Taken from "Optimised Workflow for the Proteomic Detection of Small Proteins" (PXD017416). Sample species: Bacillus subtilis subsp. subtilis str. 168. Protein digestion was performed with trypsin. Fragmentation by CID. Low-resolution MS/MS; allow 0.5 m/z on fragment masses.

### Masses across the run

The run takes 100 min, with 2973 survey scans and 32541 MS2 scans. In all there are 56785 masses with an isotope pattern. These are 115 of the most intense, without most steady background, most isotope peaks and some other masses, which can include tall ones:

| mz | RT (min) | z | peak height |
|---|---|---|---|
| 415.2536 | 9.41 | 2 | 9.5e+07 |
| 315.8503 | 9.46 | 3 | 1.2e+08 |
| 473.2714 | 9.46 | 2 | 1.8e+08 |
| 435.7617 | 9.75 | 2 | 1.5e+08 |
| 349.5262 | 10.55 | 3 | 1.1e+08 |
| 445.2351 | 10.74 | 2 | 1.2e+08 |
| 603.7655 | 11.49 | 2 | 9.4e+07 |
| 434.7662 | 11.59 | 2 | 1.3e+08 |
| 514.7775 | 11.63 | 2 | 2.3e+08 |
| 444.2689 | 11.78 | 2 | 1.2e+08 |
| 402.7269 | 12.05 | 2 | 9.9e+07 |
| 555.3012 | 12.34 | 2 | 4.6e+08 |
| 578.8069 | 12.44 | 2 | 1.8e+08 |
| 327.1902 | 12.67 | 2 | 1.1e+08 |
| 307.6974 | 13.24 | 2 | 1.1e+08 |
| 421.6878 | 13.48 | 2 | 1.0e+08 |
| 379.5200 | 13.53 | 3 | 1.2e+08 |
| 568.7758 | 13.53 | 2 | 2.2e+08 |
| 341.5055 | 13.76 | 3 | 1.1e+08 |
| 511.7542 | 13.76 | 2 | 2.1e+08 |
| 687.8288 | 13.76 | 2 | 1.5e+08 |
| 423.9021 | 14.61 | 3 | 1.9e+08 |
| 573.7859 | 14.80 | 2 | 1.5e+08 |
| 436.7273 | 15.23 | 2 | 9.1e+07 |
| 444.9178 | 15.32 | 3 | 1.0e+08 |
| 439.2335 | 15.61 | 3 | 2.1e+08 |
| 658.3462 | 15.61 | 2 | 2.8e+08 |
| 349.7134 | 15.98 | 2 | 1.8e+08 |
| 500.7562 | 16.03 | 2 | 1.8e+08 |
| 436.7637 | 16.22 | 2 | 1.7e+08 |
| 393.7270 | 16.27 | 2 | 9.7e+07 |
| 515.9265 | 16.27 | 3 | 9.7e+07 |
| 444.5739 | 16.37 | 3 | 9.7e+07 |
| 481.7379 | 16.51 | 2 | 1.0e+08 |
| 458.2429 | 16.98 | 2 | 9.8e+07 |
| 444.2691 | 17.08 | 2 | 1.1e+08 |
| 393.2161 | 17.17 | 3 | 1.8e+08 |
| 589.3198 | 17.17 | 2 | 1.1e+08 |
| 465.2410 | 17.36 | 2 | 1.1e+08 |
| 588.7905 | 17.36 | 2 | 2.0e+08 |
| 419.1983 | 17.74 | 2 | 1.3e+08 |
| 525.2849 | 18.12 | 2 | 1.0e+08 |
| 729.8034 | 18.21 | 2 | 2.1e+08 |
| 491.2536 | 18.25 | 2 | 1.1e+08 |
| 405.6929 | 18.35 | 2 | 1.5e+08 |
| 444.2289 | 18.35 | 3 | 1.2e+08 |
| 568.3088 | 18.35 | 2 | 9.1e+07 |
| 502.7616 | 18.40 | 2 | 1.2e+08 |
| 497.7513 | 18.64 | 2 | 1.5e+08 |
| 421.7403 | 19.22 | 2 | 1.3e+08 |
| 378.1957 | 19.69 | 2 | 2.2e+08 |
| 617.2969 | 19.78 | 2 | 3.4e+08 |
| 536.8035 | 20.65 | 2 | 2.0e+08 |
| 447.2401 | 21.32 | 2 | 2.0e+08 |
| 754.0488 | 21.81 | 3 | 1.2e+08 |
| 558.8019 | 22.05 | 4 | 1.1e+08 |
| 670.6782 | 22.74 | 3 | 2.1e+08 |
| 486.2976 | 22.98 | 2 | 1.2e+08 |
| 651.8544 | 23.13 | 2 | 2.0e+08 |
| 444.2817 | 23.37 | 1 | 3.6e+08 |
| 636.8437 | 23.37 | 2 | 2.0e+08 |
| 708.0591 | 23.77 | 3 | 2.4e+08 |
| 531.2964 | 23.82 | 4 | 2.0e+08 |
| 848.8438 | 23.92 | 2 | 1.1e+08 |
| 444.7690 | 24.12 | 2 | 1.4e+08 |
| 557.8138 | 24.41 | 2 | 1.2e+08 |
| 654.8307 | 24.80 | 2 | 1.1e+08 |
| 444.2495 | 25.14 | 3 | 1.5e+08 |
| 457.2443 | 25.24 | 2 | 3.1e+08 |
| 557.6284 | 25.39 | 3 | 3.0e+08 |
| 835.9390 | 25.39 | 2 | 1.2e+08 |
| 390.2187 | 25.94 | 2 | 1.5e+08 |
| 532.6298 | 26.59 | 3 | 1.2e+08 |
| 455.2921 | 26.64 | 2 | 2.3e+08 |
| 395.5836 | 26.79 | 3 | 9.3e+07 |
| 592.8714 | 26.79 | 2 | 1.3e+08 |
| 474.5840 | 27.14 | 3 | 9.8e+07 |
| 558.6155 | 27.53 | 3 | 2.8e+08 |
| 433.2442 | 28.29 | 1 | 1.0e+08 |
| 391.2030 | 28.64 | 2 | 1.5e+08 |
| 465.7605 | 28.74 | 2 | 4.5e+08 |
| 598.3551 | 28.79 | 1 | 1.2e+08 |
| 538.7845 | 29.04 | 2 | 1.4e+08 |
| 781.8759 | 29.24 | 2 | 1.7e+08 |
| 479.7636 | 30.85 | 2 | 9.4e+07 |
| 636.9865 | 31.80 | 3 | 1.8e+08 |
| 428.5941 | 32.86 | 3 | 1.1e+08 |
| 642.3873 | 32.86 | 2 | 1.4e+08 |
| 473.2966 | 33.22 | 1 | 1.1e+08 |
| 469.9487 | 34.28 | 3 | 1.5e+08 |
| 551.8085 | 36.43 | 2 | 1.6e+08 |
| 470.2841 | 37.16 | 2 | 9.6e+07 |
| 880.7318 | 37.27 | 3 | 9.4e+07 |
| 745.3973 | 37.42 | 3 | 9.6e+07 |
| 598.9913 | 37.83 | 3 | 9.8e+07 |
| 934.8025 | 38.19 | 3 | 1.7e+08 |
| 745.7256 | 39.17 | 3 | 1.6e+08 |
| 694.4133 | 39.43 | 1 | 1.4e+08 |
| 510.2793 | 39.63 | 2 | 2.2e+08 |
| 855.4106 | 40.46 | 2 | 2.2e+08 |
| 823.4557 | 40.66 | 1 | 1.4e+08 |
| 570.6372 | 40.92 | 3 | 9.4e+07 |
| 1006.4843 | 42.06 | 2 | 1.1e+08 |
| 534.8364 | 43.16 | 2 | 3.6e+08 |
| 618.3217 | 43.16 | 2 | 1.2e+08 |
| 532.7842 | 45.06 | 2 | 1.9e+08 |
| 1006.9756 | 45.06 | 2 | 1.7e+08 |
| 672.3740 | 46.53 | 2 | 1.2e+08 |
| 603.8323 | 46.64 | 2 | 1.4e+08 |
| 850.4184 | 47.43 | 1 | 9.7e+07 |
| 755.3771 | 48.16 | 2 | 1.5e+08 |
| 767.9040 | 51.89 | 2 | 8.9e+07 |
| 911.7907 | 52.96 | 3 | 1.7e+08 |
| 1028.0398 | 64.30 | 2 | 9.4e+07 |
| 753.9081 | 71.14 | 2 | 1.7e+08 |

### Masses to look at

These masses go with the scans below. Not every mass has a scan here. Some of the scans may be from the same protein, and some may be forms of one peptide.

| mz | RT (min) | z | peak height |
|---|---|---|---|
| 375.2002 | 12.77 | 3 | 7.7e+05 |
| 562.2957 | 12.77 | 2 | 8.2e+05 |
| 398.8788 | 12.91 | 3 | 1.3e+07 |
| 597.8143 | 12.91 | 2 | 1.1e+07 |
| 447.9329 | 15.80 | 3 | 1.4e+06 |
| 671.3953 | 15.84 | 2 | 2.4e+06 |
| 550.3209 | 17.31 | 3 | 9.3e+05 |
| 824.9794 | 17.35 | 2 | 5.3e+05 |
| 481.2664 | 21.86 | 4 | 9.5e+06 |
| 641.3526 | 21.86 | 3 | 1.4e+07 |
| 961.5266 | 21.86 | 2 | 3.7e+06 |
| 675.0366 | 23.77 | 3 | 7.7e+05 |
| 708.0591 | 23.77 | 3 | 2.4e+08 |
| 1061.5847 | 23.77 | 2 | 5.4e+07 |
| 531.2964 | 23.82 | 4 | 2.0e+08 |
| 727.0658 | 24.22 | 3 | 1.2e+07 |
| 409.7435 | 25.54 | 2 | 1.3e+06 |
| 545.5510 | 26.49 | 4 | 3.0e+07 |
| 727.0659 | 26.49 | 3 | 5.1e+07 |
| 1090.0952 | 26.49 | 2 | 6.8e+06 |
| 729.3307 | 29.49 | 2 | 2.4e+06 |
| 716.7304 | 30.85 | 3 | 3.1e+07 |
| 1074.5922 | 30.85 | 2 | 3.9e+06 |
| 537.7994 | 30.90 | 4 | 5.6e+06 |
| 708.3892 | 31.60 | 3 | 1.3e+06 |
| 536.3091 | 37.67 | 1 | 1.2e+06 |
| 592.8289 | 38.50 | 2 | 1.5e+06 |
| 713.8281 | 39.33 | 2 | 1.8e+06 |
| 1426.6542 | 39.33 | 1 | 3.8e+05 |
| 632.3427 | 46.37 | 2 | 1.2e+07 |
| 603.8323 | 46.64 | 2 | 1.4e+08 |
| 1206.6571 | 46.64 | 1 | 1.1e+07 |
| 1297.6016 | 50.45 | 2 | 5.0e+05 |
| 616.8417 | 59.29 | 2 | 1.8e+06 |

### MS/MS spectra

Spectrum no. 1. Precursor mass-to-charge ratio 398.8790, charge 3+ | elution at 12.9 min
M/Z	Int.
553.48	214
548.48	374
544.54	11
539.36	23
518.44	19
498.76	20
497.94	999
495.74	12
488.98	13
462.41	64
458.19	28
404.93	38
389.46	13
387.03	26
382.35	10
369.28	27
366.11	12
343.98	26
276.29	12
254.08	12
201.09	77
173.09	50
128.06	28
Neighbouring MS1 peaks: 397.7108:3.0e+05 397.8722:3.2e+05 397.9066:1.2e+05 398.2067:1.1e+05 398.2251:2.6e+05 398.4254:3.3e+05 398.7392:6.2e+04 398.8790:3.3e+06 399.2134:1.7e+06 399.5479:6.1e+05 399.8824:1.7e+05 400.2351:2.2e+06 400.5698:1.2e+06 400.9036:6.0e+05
Fragment matches: y8^2 (404.93), y9^2 (462.41), y10^2 (497.94), y11^2 (548.48), b2 (201.09), b4 (387.03), b11^2 (553.48), y11-18^2 (539.36), a2 (173.09)
Possible peptides:
* VTADSGIHARPA	near certain
Source protein: Phosphocarrier protein HPr (ptsH, P08877)

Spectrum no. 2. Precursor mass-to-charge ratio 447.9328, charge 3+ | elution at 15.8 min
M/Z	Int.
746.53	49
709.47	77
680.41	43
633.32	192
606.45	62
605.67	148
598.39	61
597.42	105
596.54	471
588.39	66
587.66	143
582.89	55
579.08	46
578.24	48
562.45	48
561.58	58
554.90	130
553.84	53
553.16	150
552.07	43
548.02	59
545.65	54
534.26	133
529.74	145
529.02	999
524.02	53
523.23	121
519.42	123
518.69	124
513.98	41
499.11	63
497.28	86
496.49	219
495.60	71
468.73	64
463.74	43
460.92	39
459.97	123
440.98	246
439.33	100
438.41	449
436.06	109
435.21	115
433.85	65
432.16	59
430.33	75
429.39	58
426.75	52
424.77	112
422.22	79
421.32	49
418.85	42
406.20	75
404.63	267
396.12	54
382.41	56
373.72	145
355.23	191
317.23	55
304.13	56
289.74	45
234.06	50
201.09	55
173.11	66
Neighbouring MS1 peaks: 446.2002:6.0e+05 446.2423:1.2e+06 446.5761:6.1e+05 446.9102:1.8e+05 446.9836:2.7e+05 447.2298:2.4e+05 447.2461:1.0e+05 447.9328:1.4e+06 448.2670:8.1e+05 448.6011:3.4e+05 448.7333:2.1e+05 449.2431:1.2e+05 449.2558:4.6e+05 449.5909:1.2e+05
Fragment matches: y2 (234.06), y4 (406.20), y5 (534.26), y6 (633.32), y6^2 (317.23), y7 (746.53), y7^2 (373.72), b6 (596.54), b7 (709.47), b7^2 (355.23), b8^2 (404.63), b10^2 (519.42), b11^2 (554.90), b9-18^2 (459.97), b6 iso1 (597.42)
Possible peptides:
* ARPATVLVQTASK	near certain
Source protein: Phosphocarrier protein HPr (ptsH, P08877)

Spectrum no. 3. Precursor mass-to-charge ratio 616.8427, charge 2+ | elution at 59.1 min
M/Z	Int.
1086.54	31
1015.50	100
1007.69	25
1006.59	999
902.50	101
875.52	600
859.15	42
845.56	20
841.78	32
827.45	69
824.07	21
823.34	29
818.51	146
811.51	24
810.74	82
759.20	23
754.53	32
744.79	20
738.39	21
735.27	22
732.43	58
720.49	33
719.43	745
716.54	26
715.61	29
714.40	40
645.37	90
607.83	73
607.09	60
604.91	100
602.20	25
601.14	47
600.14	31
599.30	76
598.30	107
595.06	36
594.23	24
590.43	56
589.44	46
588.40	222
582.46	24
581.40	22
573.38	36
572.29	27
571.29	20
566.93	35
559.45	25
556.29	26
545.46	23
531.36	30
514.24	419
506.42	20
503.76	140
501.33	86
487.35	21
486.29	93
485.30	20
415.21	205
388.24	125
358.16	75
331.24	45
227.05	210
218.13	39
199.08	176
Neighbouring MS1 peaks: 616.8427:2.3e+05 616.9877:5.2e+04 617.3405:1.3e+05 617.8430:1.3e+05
Fragment matches: y2 (218.13), y3 (331.24), y4 (388.24), y5 (501.33), y6 (588.40), y7 (719.43), y8 (818.51), y9 (875.52), y10 (1006.59), y10^2 (503.76), b2 (227.05), b3 (358.16), b4 (415.21), b5 (514.24), b6 (645.37), b7 (732.43), b8 (845.56), b9 (902.50), b10 (1015.50), b11 (1086.54), y6-17 (571.29), b7-18 (714.40), b8-18 (827.45), a2 (199.08), a5 (486.29), parent-18^2 (607.83), y6 iso1 (589.44), y7 iso1 (720.49), y10 iso1 (1007.69)
Possible peptides:
* [Delta:H(2)C(2)]-SIMGVMSLGIAK	likely
Source protein: Phosphocarrier protein HPr (ptsH, P08877), if the peptide is right

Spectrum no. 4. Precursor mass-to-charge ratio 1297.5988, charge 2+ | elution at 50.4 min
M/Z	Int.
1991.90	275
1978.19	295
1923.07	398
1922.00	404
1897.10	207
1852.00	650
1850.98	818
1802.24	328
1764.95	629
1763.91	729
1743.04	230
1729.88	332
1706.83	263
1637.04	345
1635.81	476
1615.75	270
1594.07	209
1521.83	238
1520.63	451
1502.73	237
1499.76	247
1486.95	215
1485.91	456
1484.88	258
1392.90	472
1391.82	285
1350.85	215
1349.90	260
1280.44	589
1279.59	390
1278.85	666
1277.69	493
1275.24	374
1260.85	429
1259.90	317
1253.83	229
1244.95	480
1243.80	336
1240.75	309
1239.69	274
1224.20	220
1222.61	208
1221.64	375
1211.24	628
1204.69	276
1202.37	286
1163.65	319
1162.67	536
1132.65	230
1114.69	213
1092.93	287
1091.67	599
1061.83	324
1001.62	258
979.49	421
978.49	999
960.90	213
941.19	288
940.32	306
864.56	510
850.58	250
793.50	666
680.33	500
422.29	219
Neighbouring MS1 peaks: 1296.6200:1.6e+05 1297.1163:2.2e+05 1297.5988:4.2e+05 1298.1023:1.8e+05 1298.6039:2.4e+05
Fragment matches: y9 (1092.93), y11 (1278.85), y12 (1392.90), y16 (1764.95), y17 (1852.00), y18 (1923.07), b16 (1502.73), b17 (1615.75), b18 (1729.88), y19-18 (1991.90), b16-18 (1484.88), b20-17 (1897.10)
Possible peptides:
* GAEITISASGADENDALNALEET[Formyl]M[Oxidation]K	very likely
Source protein: Phosphocarrier protein HPr (ptsH, P08877)

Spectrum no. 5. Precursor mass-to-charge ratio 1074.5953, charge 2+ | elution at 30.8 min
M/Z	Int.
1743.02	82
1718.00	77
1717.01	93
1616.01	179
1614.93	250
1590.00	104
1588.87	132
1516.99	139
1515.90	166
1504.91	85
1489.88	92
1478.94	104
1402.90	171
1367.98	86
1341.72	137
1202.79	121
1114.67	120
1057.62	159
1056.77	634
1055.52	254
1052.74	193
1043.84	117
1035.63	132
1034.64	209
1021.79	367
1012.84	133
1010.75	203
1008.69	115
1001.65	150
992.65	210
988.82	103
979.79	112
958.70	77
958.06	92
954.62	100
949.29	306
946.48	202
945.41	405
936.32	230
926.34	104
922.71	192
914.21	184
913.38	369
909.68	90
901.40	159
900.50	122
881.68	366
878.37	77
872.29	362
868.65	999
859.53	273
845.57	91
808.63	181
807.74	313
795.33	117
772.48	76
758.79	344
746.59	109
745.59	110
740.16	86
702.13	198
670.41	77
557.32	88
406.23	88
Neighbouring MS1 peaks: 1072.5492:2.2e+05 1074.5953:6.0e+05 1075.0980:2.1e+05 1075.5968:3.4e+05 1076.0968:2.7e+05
Relative to scan 2, the neutral mass is about 806.40 Da heavier. Recurring here: that scan's y4. Shifted by that mass, divided by the ion's charge: that scan's b6 to 1402.90 (b14 here), b7 to 1515.90 (b15 here), b7^2 to 758.79 (b15^2 here), b10^2 to 922.71 (b18^2 here).
Fragment matches: y4 (406.23), y8 (845.57), y13 (1341.72), y14 (1478.94), y14^2 (740.16), y17^2 (868.65), y18^2 (926.34), b6 (557.32), b7 (670.41), b9 (878.37), b10 (1034.64), b12 (1202.79), b14 (1402.90), b14^2 (702.13), b15 (1515.90), b15^2 (758.79), b16 (1614.93), b17 (1743.02), b17^2 (872.29), b18^2 (922.71), b20^2 (1001.65), y11 or b11-17 (1114.67), b10 iso1 (1035.63), b15 iso1 (1516.99), b16 iso1 (1616.01)
Possible peptides:
* [Delta:H(2)C(2)]-VTADSGIHARPATVLVQTASK	very likely
Source protein: Phosphocarrier protein HPr (ptsH, P08877)

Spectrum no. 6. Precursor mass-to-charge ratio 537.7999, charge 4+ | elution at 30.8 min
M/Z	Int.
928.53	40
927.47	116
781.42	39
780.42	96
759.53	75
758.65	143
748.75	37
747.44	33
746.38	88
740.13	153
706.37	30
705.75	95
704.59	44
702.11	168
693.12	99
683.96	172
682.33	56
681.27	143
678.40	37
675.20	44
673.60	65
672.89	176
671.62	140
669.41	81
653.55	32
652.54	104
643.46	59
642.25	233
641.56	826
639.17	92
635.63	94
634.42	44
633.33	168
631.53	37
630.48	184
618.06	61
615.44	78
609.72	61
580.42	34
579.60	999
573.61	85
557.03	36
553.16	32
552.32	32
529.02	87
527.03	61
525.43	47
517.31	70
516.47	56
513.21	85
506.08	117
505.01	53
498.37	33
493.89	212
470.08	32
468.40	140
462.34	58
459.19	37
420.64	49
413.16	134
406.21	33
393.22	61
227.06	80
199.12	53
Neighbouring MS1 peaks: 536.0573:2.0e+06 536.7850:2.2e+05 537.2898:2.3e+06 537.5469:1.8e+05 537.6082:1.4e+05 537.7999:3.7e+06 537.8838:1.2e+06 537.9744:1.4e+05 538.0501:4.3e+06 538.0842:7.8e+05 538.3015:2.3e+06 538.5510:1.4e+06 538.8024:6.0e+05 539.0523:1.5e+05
Same neutral mass as scan 5, in a different charge state and at about the same time. Recurring here: scan 5's b14^2, b15^2, y4 and y14^2.
Fragment matches: y4 (406.21), y6 (633.33), y7 (746.38), y13^2 (671.62), y14^2 (740.13), y14^3 (493.89), y17^3 (579.60), y19^3 (641.56), b2 (227.06), b4 (413.16), b13^2 (652.54), b14^2 (702.11), b14^3 (468.40), b15^2 (758.65), b15^3 (506.08), b19^3 (639.17), b14-18^2 (693.12), a2 (199.12), a7 (642.25), y6 iso1 (634.42), y7 iso1 (747.44)
Possible peptides:
* [Delta:H(2)C(2)]-VTADSGIHARPATVLVQTASK	very likely
Source protein: Phosphocarrier protein HPr (ptsH, P08877)

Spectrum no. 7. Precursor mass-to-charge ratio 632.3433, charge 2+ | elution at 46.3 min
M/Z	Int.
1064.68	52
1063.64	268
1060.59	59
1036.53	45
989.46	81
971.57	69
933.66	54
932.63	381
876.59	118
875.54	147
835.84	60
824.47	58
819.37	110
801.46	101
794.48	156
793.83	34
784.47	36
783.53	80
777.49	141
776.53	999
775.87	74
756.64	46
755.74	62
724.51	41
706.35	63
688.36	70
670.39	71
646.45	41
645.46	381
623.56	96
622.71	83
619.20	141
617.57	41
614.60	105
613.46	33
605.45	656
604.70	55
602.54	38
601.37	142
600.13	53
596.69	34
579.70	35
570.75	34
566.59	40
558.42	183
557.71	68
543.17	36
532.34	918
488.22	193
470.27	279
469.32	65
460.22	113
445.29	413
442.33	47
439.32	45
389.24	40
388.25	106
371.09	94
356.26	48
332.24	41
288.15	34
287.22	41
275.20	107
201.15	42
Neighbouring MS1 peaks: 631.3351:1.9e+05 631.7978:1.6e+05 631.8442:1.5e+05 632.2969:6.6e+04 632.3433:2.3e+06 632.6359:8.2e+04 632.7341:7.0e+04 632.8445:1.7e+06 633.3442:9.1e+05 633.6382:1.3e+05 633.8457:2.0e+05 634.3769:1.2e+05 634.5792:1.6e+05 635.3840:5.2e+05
Fragment matches: -
Possible peptides: not identified

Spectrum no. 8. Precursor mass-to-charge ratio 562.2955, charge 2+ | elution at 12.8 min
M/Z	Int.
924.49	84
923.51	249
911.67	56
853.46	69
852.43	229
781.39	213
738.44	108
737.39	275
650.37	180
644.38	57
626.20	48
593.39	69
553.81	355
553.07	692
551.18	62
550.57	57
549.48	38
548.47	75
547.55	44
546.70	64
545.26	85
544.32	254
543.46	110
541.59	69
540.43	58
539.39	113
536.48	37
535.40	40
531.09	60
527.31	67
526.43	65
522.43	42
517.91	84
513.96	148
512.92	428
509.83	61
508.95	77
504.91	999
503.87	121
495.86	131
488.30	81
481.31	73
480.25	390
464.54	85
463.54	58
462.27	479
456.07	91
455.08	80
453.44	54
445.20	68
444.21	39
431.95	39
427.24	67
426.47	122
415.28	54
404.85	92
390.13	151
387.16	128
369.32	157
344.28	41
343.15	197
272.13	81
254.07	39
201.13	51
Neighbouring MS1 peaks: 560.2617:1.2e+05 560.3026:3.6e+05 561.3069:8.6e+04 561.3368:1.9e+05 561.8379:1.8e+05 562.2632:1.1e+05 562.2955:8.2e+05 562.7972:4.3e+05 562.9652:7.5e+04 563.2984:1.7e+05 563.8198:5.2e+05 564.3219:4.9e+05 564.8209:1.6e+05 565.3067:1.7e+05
Compared with scan 1, this peptide measures about 71.04 Da lighter. Recurring here: that scan's b2 and b4. Shifted by that mass, divided by the ion's charge: that scan's y11^2 to 512.92 (y10^2 here).
Fragment matches: y3 (343.15), y4 (480.25), y5 (593.39), y6 (650.37), y7 (737.39), y9 (923.51), y10^2 (512.92), b2 (201.13), b4 (387.16), b6 (531.09), b7 (644.38), b8 (781.39), b10^2 (504.91), y10-18^2 (503.87), y2 or b3 (272.13), y7^2 or b4-18 (369.32), y4-18 or y9^2 (462.27), y8 or b9 (852.43), parent-18^2 (553.07), y4 iso1 (481.31), y7 iso1 (738.44), y9 iso1 (924.49)
Possible peptides:
* VTADSGIHARP	near certain
Source protein: Phosphocarrier protein HPr (ptsH, P08877)

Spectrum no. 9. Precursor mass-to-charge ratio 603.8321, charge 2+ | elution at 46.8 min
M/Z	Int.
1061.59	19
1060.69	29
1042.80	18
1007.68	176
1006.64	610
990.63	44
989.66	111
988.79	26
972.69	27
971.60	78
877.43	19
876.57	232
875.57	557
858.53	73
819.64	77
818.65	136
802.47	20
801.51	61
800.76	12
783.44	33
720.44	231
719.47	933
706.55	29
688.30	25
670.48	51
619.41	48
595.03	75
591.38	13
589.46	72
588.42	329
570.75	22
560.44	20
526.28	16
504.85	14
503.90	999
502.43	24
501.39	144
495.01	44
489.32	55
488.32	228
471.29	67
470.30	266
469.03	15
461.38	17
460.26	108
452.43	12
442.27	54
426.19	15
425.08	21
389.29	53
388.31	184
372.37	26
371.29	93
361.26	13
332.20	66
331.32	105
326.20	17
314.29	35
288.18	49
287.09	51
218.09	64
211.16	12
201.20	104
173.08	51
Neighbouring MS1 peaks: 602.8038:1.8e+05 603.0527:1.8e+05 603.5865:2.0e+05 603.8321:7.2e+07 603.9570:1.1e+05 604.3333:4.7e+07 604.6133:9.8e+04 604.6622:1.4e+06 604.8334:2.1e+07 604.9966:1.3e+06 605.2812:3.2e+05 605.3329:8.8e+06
Fragment matches: y2 (218.09), y3 (331.32), y4 (388.31), y5 (501.39), y6 (588.42), y7 (719.47), y8 (818.65), y9 (875.57), y10 (1006.64), y10^2 (503.90), b2 (201.20), b3 (332.20), b4 (389.29), b5 (488.32), b6 (619.41), b10 (989.66), b11 (1060.69), b5-18 (470.30), b7-18 (688.30), b10-18 (971.60), a5 (460.26), b4-18 or y4-17 (371.29), parent-18^2 (595.03), b5 iso1 (489.32), y5 iso1 (502.43), y6 iso1 (589.46), y7 iso1 (720.44), y8 iso1 (819.64), b10-18 iso1 (972.69), b10 iso1 (990.63), y10 iso1 (1007.68), b11 iso1 (1061.59)
Possible peptides:
* SIMGVMSLGIAK	near certain
Source protein: Phosphocarrier protein HPr (ptsH, P08877)

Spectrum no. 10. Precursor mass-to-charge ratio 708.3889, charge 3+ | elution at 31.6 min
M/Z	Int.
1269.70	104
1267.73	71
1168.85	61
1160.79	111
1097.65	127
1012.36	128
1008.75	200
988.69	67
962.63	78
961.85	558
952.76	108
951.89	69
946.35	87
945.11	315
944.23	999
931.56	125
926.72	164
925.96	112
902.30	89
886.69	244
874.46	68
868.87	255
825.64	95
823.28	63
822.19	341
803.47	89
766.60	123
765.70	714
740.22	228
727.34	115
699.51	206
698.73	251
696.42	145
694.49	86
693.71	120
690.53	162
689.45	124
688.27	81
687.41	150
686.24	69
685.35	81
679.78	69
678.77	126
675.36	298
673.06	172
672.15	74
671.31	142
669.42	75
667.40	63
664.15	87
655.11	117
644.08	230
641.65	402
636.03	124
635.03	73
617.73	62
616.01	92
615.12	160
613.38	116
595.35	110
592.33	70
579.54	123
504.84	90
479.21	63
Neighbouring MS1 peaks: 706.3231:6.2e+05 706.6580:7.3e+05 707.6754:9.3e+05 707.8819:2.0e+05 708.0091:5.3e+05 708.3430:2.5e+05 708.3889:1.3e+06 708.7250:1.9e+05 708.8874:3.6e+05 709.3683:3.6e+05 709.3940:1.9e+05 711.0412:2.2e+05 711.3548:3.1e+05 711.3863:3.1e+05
Fragment matches: y12^2 (636.03), y13^2 (671.31), y14^2 (740.22), y17^2 (868.87), y18^2 (925.96), y18^3 (617.73), y19^2 (961.85), y19^3 (641.65), y20^2 (1012.36), y20^3 (675.36), b10^2 (504.84), b20^2 (988.69)
Possible peptides:
* VTADSGIHARPATVLVQTASK at M+1	long shot
* VTADSGIHARPATVLVQ[Deamidated]TASK	long shot
Source protein: Phosphocarrier protein HPr (ptsH, P08877), if the peptide is right

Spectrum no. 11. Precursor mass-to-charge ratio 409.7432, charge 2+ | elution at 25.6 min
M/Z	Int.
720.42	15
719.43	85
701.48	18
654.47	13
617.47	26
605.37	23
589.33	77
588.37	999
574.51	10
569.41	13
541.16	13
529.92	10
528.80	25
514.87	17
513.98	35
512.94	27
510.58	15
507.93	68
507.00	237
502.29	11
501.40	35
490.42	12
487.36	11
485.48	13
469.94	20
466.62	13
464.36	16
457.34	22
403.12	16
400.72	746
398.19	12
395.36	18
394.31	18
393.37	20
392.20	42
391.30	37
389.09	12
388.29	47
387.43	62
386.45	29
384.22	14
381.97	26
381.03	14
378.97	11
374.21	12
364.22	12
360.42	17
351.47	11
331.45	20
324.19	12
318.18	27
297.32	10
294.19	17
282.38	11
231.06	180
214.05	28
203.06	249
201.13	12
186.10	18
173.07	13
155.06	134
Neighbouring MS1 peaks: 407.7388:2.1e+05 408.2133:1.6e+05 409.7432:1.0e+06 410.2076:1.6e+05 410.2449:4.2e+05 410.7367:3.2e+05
Compared with scan 9, this peptide measures about 388.18 Da lighter. The peaks in common include that scan's y5, y6 and y7. Moved by the same mass: scan 9's b6 to 231.06 (b2 here).
Fragment matches: y5 (501.40), y6 (588.37), y7 (719.43), b2 (231.06), b3 (318.18), a2 (203.06), parent-18^2 (400.72), y5 iso1 (502.29), y6 iso1 (589.33), y7 iso1 (720.42)
Possible peptides:
* VMSLGIAK	near certain
Source protein: Phosphocarrier protein HPr (ptsH, P08877)

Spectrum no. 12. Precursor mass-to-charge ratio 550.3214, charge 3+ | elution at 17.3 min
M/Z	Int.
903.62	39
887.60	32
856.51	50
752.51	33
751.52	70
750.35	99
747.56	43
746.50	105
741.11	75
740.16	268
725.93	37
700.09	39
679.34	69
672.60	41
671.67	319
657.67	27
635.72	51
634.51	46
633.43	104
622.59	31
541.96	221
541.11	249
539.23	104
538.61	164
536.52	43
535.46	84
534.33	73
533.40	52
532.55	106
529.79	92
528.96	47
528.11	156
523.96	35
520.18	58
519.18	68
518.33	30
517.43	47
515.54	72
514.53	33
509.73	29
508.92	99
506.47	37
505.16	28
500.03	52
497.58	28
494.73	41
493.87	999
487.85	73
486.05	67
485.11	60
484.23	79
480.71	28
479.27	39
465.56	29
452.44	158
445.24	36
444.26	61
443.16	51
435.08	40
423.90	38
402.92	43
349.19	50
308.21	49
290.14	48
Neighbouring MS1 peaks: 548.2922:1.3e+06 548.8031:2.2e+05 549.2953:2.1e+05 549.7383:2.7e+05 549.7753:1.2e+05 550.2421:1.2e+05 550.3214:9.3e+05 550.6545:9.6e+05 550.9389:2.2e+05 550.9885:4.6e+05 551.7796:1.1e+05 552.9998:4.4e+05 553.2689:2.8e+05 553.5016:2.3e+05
Relative to scan 2, this peptide measures about 307.17 Da heavier. Recurring here: that scan's y5, y6 and y7. Moved by the same mass, divided by the ion's charge: scan 2's b6 to 903.62 (b9 here), b7^2 to 508.92 (b10^2 here).
Fragment matches: y5 (534.33), y6 (633.43), y7 (746.50), y13^2 (671.67), y14^2 (740.16), y14^3 (493.87), b3 (308.21), b5 (535.46), b9 (903.62), b9^2 (452.44), b10^2 (508.92), y6 iso1 (634.51), y7 iso1 (747.56)
Possible peptides:
* GIHARPATVLVQTASK	near certain
Source protein: Phosphocarrier protein HPr (ptsH, P08877)

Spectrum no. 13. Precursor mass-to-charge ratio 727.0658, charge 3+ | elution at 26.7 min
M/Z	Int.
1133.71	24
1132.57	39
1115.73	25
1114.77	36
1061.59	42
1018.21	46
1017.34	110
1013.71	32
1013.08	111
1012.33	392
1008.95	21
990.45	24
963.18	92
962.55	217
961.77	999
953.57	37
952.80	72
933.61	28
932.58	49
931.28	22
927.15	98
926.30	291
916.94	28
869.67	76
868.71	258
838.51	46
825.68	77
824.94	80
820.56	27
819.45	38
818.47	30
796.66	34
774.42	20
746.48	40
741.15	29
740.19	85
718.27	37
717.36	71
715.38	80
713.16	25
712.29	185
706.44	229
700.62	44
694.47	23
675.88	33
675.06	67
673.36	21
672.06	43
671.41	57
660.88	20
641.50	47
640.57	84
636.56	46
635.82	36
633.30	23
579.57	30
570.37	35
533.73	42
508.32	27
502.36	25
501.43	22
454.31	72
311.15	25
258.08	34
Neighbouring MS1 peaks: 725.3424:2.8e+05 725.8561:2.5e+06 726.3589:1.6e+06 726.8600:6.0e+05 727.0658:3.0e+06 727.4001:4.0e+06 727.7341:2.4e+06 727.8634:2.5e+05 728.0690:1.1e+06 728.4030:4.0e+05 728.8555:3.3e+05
Against scan 5, this peptide measures about 31.00 Da heavier. The peaks in common include scan 5's y14^2, y17^2 and y18^2. Moved by the same mass, divided by the ion's charge: scan 5's b14^2 to 717.36, b20^2 to 1017.34.
Fragment matches: y6 (633.30), y7 (746.48), y11 (1114.77), y13^2 (671.41), y14^2 (740.19), y15^2 (796.66), y16^2 (824.94), y17^2 (868.71), y18^2 (926.30), y19^2 (961.77), y20^2 (1012.33), b2 (258.08), b8 (838.51), b14^2 (717.36), b20^2 (1017.34), b3-18 (311.15), y11 iso1 (1115.73)
Possible peptides:
* [Carbamidomethyl]-VTADSGIHARPATVLVQTASK	very likely
Source protein: Phosphocarrier protein HPr (ptsH, P08877)

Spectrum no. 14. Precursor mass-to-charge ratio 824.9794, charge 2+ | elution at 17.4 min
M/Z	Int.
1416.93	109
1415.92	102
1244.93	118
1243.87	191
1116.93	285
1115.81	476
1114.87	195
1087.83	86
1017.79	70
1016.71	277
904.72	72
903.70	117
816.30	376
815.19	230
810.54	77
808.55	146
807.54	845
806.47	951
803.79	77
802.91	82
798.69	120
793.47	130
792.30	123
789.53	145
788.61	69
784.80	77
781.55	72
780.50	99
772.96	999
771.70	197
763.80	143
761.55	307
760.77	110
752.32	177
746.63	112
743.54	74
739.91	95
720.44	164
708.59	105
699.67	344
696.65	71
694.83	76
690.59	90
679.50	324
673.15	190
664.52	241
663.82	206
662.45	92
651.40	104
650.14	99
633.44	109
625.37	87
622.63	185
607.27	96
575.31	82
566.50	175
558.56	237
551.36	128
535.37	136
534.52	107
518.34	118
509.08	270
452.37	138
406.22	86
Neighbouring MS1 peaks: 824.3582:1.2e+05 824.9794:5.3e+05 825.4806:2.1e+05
The same neutral mass as scan 12, at another charge and at about the same time. Shared peaks include that scan's b5, b9, y5, y6 and y7.
Fragment matches: y4 (406.22), y5 (534.52), y6 (633.44), y7 (746.63), y11 (1114.87), b5 (535.37), b9 (903.70), b10 (1016.71), b11 (1115.81), b12 (1243.87), b14 (1415.92), b5-17 (518.34), parent-18^2 (816.30), b9 iso1 (904.72), b11 iso1 (1116.93), b12 iso1 (1244.93), b14 iso1 (1416.93)
Possible peptides:
* GIHARPATVLVQTASK	near certain
Source protein: Phosphocarrier protein HPr (ptsH, P08877)

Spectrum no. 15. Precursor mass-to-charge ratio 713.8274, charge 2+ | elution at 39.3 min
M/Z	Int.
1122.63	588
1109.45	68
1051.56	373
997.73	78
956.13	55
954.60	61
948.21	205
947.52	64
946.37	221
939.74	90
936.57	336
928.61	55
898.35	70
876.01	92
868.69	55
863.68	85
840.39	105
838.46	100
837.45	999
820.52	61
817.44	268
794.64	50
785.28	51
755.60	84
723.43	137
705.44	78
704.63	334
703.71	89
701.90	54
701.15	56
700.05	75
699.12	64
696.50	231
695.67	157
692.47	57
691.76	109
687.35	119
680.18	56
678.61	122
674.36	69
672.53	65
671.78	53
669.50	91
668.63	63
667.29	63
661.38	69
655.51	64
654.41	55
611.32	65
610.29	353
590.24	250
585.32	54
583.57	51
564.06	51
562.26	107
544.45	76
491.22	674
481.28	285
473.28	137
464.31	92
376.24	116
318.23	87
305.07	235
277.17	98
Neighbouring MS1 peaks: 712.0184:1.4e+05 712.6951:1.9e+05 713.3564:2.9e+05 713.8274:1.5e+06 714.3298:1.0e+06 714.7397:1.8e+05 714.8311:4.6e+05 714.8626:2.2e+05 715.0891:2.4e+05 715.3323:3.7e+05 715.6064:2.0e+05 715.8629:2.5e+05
Fragment matches: y3 (318.23), y4 (481.28), y5 (610.29), y6 (723.43), y7 (837.45), y8 (936.57), y9 (1051.56), y10 (1122.63), b2 (305.07), b3 (376.24), b4 (491.22), b5 (590.24), b7 (817.44), b8 (946.37), b9 (1109.45), y4-17 (464.31), y7-17 (820.52), b4-18 (473.28), b6-17 (687.35), a2 (277.17), a5 (562.26), parent-18^2 (704.63), y5 iso1 (611.32), y7 iso1 (838.46), b8 iso1 (947.52)
Possible peptides:
* [Delta:H(2)C(2)]-YDADVNLEYNGK	very likely
Source protein: Phosphocarrier protein HPr (ptsH, P08877)

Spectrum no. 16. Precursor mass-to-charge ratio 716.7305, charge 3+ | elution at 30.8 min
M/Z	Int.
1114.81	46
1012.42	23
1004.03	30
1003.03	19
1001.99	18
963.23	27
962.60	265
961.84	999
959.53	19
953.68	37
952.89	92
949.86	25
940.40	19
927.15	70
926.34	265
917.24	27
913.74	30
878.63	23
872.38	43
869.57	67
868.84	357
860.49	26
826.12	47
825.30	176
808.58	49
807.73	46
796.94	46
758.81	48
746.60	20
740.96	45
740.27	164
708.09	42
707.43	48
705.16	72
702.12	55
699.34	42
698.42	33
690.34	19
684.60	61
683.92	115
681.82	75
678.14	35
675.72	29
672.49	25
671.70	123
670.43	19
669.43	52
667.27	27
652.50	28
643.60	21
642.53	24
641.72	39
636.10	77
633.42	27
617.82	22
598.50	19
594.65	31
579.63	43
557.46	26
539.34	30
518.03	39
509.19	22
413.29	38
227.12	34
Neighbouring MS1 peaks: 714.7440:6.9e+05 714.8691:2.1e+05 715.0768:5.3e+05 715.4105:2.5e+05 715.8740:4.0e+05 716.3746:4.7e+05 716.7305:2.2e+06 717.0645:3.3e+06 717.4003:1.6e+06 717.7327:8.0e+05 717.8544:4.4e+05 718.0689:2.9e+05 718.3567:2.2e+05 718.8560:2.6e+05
The same neutral mass as scan 6, at another charge and at about the same time. The peaks in common include that scan's b2, b4, b14^2, y6, y13^2 and y14^2.
Fragment matches: y6 (633.42), y13^2 (671.70), y14^2 (740.27), y16^2 (825.30), y17^2 (868.84), y18^2 (926.34), y19^2 (961.84), b2 (227.12), b4 (413.29), b9 (878.63), b14^2 (702.12), y19-18^2 or y19-17^2 (952.89)
Possible peptides:
* [Delta:H(2)C(2)]-VTADSGIHARPATVLVQTASK	very likely
Source protein: Phosphocarrier protein HPr (ptsH, P08877)

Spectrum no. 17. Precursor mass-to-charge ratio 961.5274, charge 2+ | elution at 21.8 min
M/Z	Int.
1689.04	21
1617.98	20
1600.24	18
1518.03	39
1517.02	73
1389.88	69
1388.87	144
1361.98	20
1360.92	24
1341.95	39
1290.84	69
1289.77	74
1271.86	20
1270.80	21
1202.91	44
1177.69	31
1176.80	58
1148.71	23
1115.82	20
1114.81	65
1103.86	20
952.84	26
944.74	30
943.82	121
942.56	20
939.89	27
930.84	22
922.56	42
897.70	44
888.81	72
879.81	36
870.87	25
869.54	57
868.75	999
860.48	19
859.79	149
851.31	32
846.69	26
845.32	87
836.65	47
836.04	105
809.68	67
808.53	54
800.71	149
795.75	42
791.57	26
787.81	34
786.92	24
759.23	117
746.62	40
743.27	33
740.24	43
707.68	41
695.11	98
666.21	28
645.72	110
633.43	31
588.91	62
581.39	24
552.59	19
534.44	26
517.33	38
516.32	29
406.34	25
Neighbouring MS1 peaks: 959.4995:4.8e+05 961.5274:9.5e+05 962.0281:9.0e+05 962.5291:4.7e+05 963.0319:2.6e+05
Against scan 13, the neutral mass is about 257.14 Da lighter. Recurring here: that scan's y6, y7, y11, y14^2 and y17^2. Moved by the same mass: that scan's b8 to 581.39 (b6 here).
Fragment matches: y4 (406.34), y5 (534.44), y6 (633.43), y7 (746.62), y11 (1114.81), y12 (1270.80), y13 (1341.95), y14^2 (740.24), y17^2 (868.75), b6 (581.39), b8 (808.53), b12 (1176.80), b13 (1289.77), b13^2 (645.72), b14 (1388.87), b14^2 (695.11), b15 (1517.02), b15^2 (759.23), b16 (1617.98), b17 (1689.04), y5-18 (516.32), y5-17 (517.33), y17-18^2 (859.79), b8-17 (791.57), b16-18^2 (800.71), b17-18^2 (836.04), a12 (1148.71), a14 (1360.92), b17^2 or y8 (845.32), y11 iso1 (1115.82), b12 iso1 (1177.69), b13 iso1 (1290.84), b14 iso1 (1389.88), b15 iso1 (1518.03)
Possible peptides:
* ADSGIHARPATVLVQTASK	near certain
Source protein: Phosphocarrier protein HPr (ptsH, P08877)

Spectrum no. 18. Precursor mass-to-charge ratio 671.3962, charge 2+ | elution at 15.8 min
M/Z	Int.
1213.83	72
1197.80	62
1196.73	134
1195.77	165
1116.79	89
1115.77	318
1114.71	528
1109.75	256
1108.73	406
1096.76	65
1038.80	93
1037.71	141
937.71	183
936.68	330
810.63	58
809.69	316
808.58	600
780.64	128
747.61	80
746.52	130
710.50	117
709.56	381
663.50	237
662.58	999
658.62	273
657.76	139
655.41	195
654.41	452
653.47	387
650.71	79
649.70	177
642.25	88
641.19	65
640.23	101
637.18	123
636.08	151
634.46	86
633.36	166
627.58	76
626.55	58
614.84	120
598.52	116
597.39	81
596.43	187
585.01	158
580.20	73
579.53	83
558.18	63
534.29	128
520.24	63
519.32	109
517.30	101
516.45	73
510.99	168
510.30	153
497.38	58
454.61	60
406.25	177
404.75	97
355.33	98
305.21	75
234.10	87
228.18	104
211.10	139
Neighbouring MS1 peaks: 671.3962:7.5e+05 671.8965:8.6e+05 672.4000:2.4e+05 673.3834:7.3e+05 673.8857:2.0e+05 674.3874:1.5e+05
Same neutral mass as scan 2, at another charge and at about the same time. Shared peaks include scan 2's b6, b7, b7^2, y2, y4, y5, y6 and y7.
Fragment matches: y2 (234.10), y3 (305.21), y4 (406.25), y5 (534.29), y6 (633.36), y7 (746.52), y11 (1114.71), y11^2 (558.18), y12^2 (636.08), b2 (228.18), b5 (497.38), b6 (596.43), b7 (709.56), b7^2 (355.33), b8 (808.58), b9 (936.68), b10 (1037.71), b11 (1108.73), b12 (1195.77), b12^2 (598.52), y5-18 (516.45), y5-17 (517.30), y11-18 (1096.76), b2-17 (211.10), parent-18^2 (662.58), b6 iso1 (597.39), y6 iso1 (634.46), b7 iso1 (710.50), y7 iso1 (747.61), b8 iso1 (809.69), b9 iso1 (937.71), b10 iso1 (1038.80), b11 iso1 (1109.75), y11 iso1 (1115.77), b12 iso1 (1196.73)
Possible peptides:
* ARPATVLVQTASK	near certain
Source protein: Phosphocarrier protein HPr (ptsH, P08877)

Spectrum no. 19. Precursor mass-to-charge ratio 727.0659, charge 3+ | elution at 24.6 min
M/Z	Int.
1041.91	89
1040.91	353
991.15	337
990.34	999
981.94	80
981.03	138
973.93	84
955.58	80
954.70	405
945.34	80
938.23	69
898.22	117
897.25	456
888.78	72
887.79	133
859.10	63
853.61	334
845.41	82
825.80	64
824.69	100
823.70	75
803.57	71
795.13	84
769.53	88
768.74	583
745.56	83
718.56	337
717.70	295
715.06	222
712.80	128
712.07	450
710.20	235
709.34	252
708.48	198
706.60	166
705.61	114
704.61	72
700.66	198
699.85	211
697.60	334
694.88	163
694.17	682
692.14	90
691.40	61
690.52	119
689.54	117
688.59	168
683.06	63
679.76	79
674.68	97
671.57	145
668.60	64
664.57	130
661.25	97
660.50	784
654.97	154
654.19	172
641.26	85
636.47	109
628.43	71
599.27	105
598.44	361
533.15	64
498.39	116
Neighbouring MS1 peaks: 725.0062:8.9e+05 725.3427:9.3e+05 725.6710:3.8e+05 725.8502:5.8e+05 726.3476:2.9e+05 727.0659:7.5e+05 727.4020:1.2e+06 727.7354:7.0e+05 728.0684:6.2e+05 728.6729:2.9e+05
Fragment matches: -
Possible peptides: no peptide assigned

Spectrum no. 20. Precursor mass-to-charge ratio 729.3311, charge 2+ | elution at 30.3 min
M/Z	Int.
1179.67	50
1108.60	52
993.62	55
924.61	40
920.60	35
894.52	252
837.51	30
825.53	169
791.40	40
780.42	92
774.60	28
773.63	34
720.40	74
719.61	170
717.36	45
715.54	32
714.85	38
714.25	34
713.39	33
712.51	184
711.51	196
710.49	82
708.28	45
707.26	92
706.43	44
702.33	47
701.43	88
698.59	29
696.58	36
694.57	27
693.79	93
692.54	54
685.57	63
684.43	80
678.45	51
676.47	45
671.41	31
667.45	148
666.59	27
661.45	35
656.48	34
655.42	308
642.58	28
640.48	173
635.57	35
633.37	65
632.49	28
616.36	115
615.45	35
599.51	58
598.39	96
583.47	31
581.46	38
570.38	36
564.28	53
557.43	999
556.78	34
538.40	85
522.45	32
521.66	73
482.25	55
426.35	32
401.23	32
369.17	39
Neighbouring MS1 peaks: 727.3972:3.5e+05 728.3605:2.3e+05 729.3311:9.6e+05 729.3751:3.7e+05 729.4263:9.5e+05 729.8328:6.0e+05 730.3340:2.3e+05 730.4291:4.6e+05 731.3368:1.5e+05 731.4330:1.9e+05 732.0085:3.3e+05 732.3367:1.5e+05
Fragment matches: -
Possible peptides: unassigned

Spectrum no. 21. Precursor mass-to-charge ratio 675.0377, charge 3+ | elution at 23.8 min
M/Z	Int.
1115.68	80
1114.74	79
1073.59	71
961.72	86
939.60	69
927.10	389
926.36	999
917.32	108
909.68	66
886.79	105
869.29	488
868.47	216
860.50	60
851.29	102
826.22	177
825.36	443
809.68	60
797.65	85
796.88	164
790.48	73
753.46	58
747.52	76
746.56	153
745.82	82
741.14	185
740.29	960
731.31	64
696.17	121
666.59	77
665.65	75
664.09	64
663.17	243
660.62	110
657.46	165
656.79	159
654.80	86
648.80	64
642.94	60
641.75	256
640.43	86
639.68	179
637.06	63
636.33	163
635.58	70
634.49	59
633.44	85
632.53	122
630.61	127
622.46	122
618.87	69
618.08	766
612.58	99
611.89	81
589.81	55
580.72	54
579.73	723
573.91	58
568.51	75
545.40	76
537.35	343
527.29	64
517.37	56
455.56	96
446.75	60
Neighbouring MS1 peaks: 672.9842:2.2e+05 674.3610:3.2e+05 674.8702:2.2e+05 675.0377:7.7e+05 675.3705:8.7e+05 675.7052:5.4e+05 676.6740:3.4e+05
Compared with scan 17, this peptide measures about 101.05 Da heavier. Recurring here: that scan's y7, y11, y14^2 and y17^2. Moved by the same mass, divided by the ion's charge: that scan's b13^2 to 696.17 (b14^2 here), b14^2 to 745.82 (b15^2 here), b15^2 to 809.68 (b16^2 here).
Fragment matches: y7 (746.56), y11 (1114.74), y12^2 (636.33), y14^2 (740.29), y15^2 (796.88), y16^2 (825.36), y17^2 (868.47), y17^3 (579.73), y18^2 (926.36), y18^3 (618.08), y19^2 (961.72), y19^3 (641.75), b6 (545.40), b8 (753.46), b9^2 (455.56), b12^2 (589.81), b13^2 (639.68), b14^2 (696.17), b15^2 (745.82), b16^2 (809.68), b6-18 (527.29), y7 iso1 (747.52)
Possible peptides:
* TADSGIHARPATVLVQTASK	near certain
Source protein: Phosphocarrier protein HPr (ptsH, P08877)

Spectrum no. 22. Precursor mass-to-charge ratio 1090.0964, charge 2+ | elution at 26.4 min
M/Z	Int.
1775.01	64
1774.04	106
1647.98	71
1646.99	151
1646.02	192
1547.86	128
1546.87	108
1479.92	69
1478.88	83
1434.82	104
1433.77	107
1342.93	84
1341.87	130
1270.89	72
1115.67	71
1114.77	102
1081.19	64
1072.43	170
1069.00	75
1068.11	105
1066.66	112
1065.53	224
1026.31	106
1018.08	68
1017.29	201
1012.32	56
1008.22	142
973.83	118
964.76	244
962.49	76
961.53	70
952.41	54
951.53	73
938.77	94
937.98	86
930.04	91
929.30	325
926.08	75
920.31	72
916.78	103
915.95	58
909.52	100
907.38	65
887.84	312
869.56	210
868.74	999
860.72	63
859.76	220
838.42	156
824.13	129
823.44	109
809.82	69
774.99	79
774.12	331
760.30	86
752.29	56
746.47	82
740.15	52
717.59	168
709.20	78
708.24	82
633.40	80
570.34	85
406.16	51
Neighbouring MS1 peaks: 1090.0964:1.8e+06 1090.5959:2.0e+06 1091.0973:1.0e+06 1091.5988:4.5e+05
The same neutral mass as scan 13, at another charge and at about the same time. Shared peaks include that scan's y6, y7, y11, y14^2, y17^2, y18^2, y19^2 and y20^2.
Fragment matches: y4 (406.16), y6 (633.40), y7 (746.47), y11 (1114.77), y12 (1270.89), y13 (1341.87), y14 (1478.88), y14^2 (740.15), y17^2 (868.74), y18^2 (926.08), y19^2 (961.53), y20^2 (1012.32), b8 (838.42), b9 (909.52), b10 (1065.53), b14 (1433.77), b14^2 (717.59), b15 (1546.87), b15^2 (774.12), b16 (1646.02), b16^2 (823.44), b17 (1774.04), b17^2 (887.84), b19^2 (973.83), b20^2 (1017.29), y17-18^2 (859.76), b6-18 (570.34), b18-18^2 (929.30), parent-18^2 (1081.19), b10 iso1 (1066.66), y11 iso1 (1115.67), y13 iso1 (1342.93), b14 iso1 (1434.82), y14 iso1 (1479.92), b15 iso1 (1547.86), b16 iso1 (1646.99), b17 iso1 (1775.01)
Possible peptides:
* [Carbamidomethyl]-VTADSGIHARPATVLVQTASK	very likely
Source protein: Phosphocarrier protein HPr (ptsH, P08877)

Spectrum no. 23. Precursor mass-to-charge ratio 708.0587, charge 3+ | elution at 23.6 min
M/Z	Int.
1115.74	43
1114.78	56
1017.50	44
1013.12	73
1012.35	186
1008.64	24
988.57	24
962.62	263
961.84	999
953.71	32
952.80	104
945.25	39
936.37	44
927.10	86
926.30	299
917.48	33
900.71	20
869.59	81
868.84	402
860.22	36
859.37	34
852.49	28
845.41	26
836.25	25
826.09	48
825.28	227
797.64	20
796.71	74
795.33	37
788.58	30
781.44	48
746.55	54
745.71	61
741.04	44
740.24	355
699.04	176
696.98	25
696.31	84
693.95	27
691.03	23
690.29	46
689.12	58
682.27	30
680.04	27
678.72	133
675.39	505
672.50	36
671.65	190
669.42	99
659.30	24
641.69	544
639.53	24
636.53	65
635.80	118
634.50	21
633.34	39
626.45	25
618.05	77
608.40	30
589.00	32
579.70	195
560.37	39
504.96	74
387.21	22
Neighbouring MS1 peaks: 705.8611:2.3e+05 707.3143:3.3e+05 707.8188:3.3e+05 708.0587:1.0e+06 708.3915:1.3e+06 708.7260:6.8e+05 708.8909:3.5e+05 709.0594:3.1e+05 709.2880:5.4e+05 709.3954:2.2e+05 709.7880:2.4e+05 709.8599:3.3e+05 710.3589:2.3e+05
Against scan 13, the neutral mass is about 57.02 Da lighter. Recurring here: scan 13's y13^2, y14^2, y15^2, y16^2, y17^2, y18^2, y19^2 and y20^2. Moved by the same mass, divided by the ion's charge: that scan's b8 to 781.44, b20^2 to 988.57.
Fragment matches: y6 (633.34), y8 (845.41), y10 (1017.50), y11 (1114.78), y12^2 (635.80), y13^2 (671.65), y14^2 (740.24), y15^2 (796.71), y16^2 (825.28), y17^2 (868.84), y18^2 (926.30), y19^2 (961.84), y19^3 (641.69), y20^2 (1012.35), y20^3 (675.39), b4 (387.21), b8 (781.44), b9 (852.49), b10 (1008.64), b10^2 (504.96), b12^2 (589.00), b13^2 (639.53), b20^2 (988.57), y19-18^2 (952.80), y17^3 or b12-18^2 (579.70), y11 iso1 (1115.74)
Possible peptides:
* VTADSGIHARPATVLVQTASK	near certain
Source protein: Phosphocarrier protein HPr (ptsH, P08877)

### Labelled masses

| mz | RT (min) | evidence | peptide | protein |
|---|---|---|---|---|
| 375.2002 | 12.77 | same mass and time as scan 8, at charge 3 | VTADSGIHARP | ptsH |
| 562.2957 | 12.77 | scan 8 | VTADSGIHARP | ptsH |
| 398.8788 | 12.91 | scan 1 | VTADSGIHARPA | ptsH |
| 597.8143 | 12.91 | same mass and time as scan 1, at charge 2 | VTADSGIHARPA | ptsH |
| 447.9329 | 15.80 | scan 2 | ARPATVLVQTASK | ptsH |
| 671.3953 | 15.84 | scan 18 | ARPATVLVQTASK | ptsH |
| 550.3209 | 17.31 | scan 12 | GIHARPATVLVQTASK | ptsH |
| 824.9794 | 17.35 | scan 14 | GIHARPATVLVQTASK | ptsH |
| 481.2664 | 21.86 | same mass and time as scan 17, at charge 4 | ADSGIHARPATVLVQTASK | ptsH |
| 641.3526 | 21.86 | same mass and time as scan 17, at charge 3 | ADSGIHARPATVLVQTASK | ptsH |
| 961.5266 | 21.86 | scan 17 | ADSGIHARPATVLVQTASK | ptsH |
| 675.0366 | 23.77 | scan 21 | TADSGIHARPATVLVQTASK | ptsH |
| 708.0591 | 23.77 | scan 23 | VTADSGIHARPATVLVQTASK | ptsH |
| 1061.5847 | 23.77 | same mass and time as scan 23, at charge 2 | VTADSGIHARPATVLVQTASK | ptsH |
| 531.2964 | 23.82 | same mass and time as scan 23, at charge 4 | VTADSGIHARPATVLVQTASK | ptsH |
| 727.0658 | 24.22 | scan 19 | unknown | - |
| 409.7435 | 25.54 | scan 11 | VMSLGIAK | ptsH |
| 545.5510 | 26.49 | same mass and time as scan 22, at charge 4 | [Carbamidomethyl]-VTADSGIHARPATVLVQTASK | ptsH |
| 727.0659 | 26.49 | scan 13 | [Carbamidomethyl]-VTADSGIHARPATVLVQTASK | ptsH |
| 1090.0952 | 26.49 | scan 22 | [Carbamidomethyl]-VTADSGIHARPATVLVQTASK | ptsH |
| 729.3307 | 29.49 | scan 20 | unknown | - |
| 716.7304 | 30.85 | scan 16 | [Delta:H(2)C(2)]-VTADSGIHARPATVLVQTASK | ptsH |
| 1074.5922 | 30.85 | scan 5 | [Delta:H(2)C(2)]-VTADSGIHARPATVLVQTASK | ptsH |
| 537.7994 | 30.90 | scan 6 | [Delta:H(2)C(2)]-VTADSGIHARPATVLVQTASK | ptsH |
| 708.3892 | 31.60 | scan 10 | VTADSGIHARPATVLVQTASK at M+1 (only a guess) | ptsH, if the peptide is right |
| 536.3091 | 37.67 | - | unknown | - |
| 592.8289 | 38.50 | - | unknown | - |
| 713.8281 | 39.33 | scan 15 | [Delta:H(2)C(2)]-YDADVNLEYNGK | ptsH |
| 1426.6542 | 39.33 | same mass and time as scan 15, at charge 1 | [Delta:H(2)C(2)]-YDADVNLEYNGK | ptsH |
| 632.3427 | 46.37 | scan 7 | unknown | - |
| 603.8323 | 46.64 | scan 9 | SIMGVMSLGIAK | ptsH |
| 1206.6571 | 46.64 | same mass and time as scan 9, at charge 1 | SIMGVMSLGIAK | ptsH |
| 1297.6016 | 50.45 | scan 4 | GAEITISASGADENDALNALEET[Formyl]M[Oxidation]K | ptsH |
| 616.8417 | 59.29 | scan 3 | [Delta:H(2)C(2)]-SIMGVMSLGIAK (uncertain) | ptsH, if the peptide is right |

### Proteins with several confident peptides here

- Scans 1, 2, 4, 5, 6, 8, 9, 11, 12, 13, 14, 15, 16, 17, 18, 21, 22 and 23: 11 peptides of Phosphocarrier protein HPr (ptsH, P08877). These scans cover residues 8-40 and 46-82 of its 88 residues. Scans 3 and 10 may belong here too.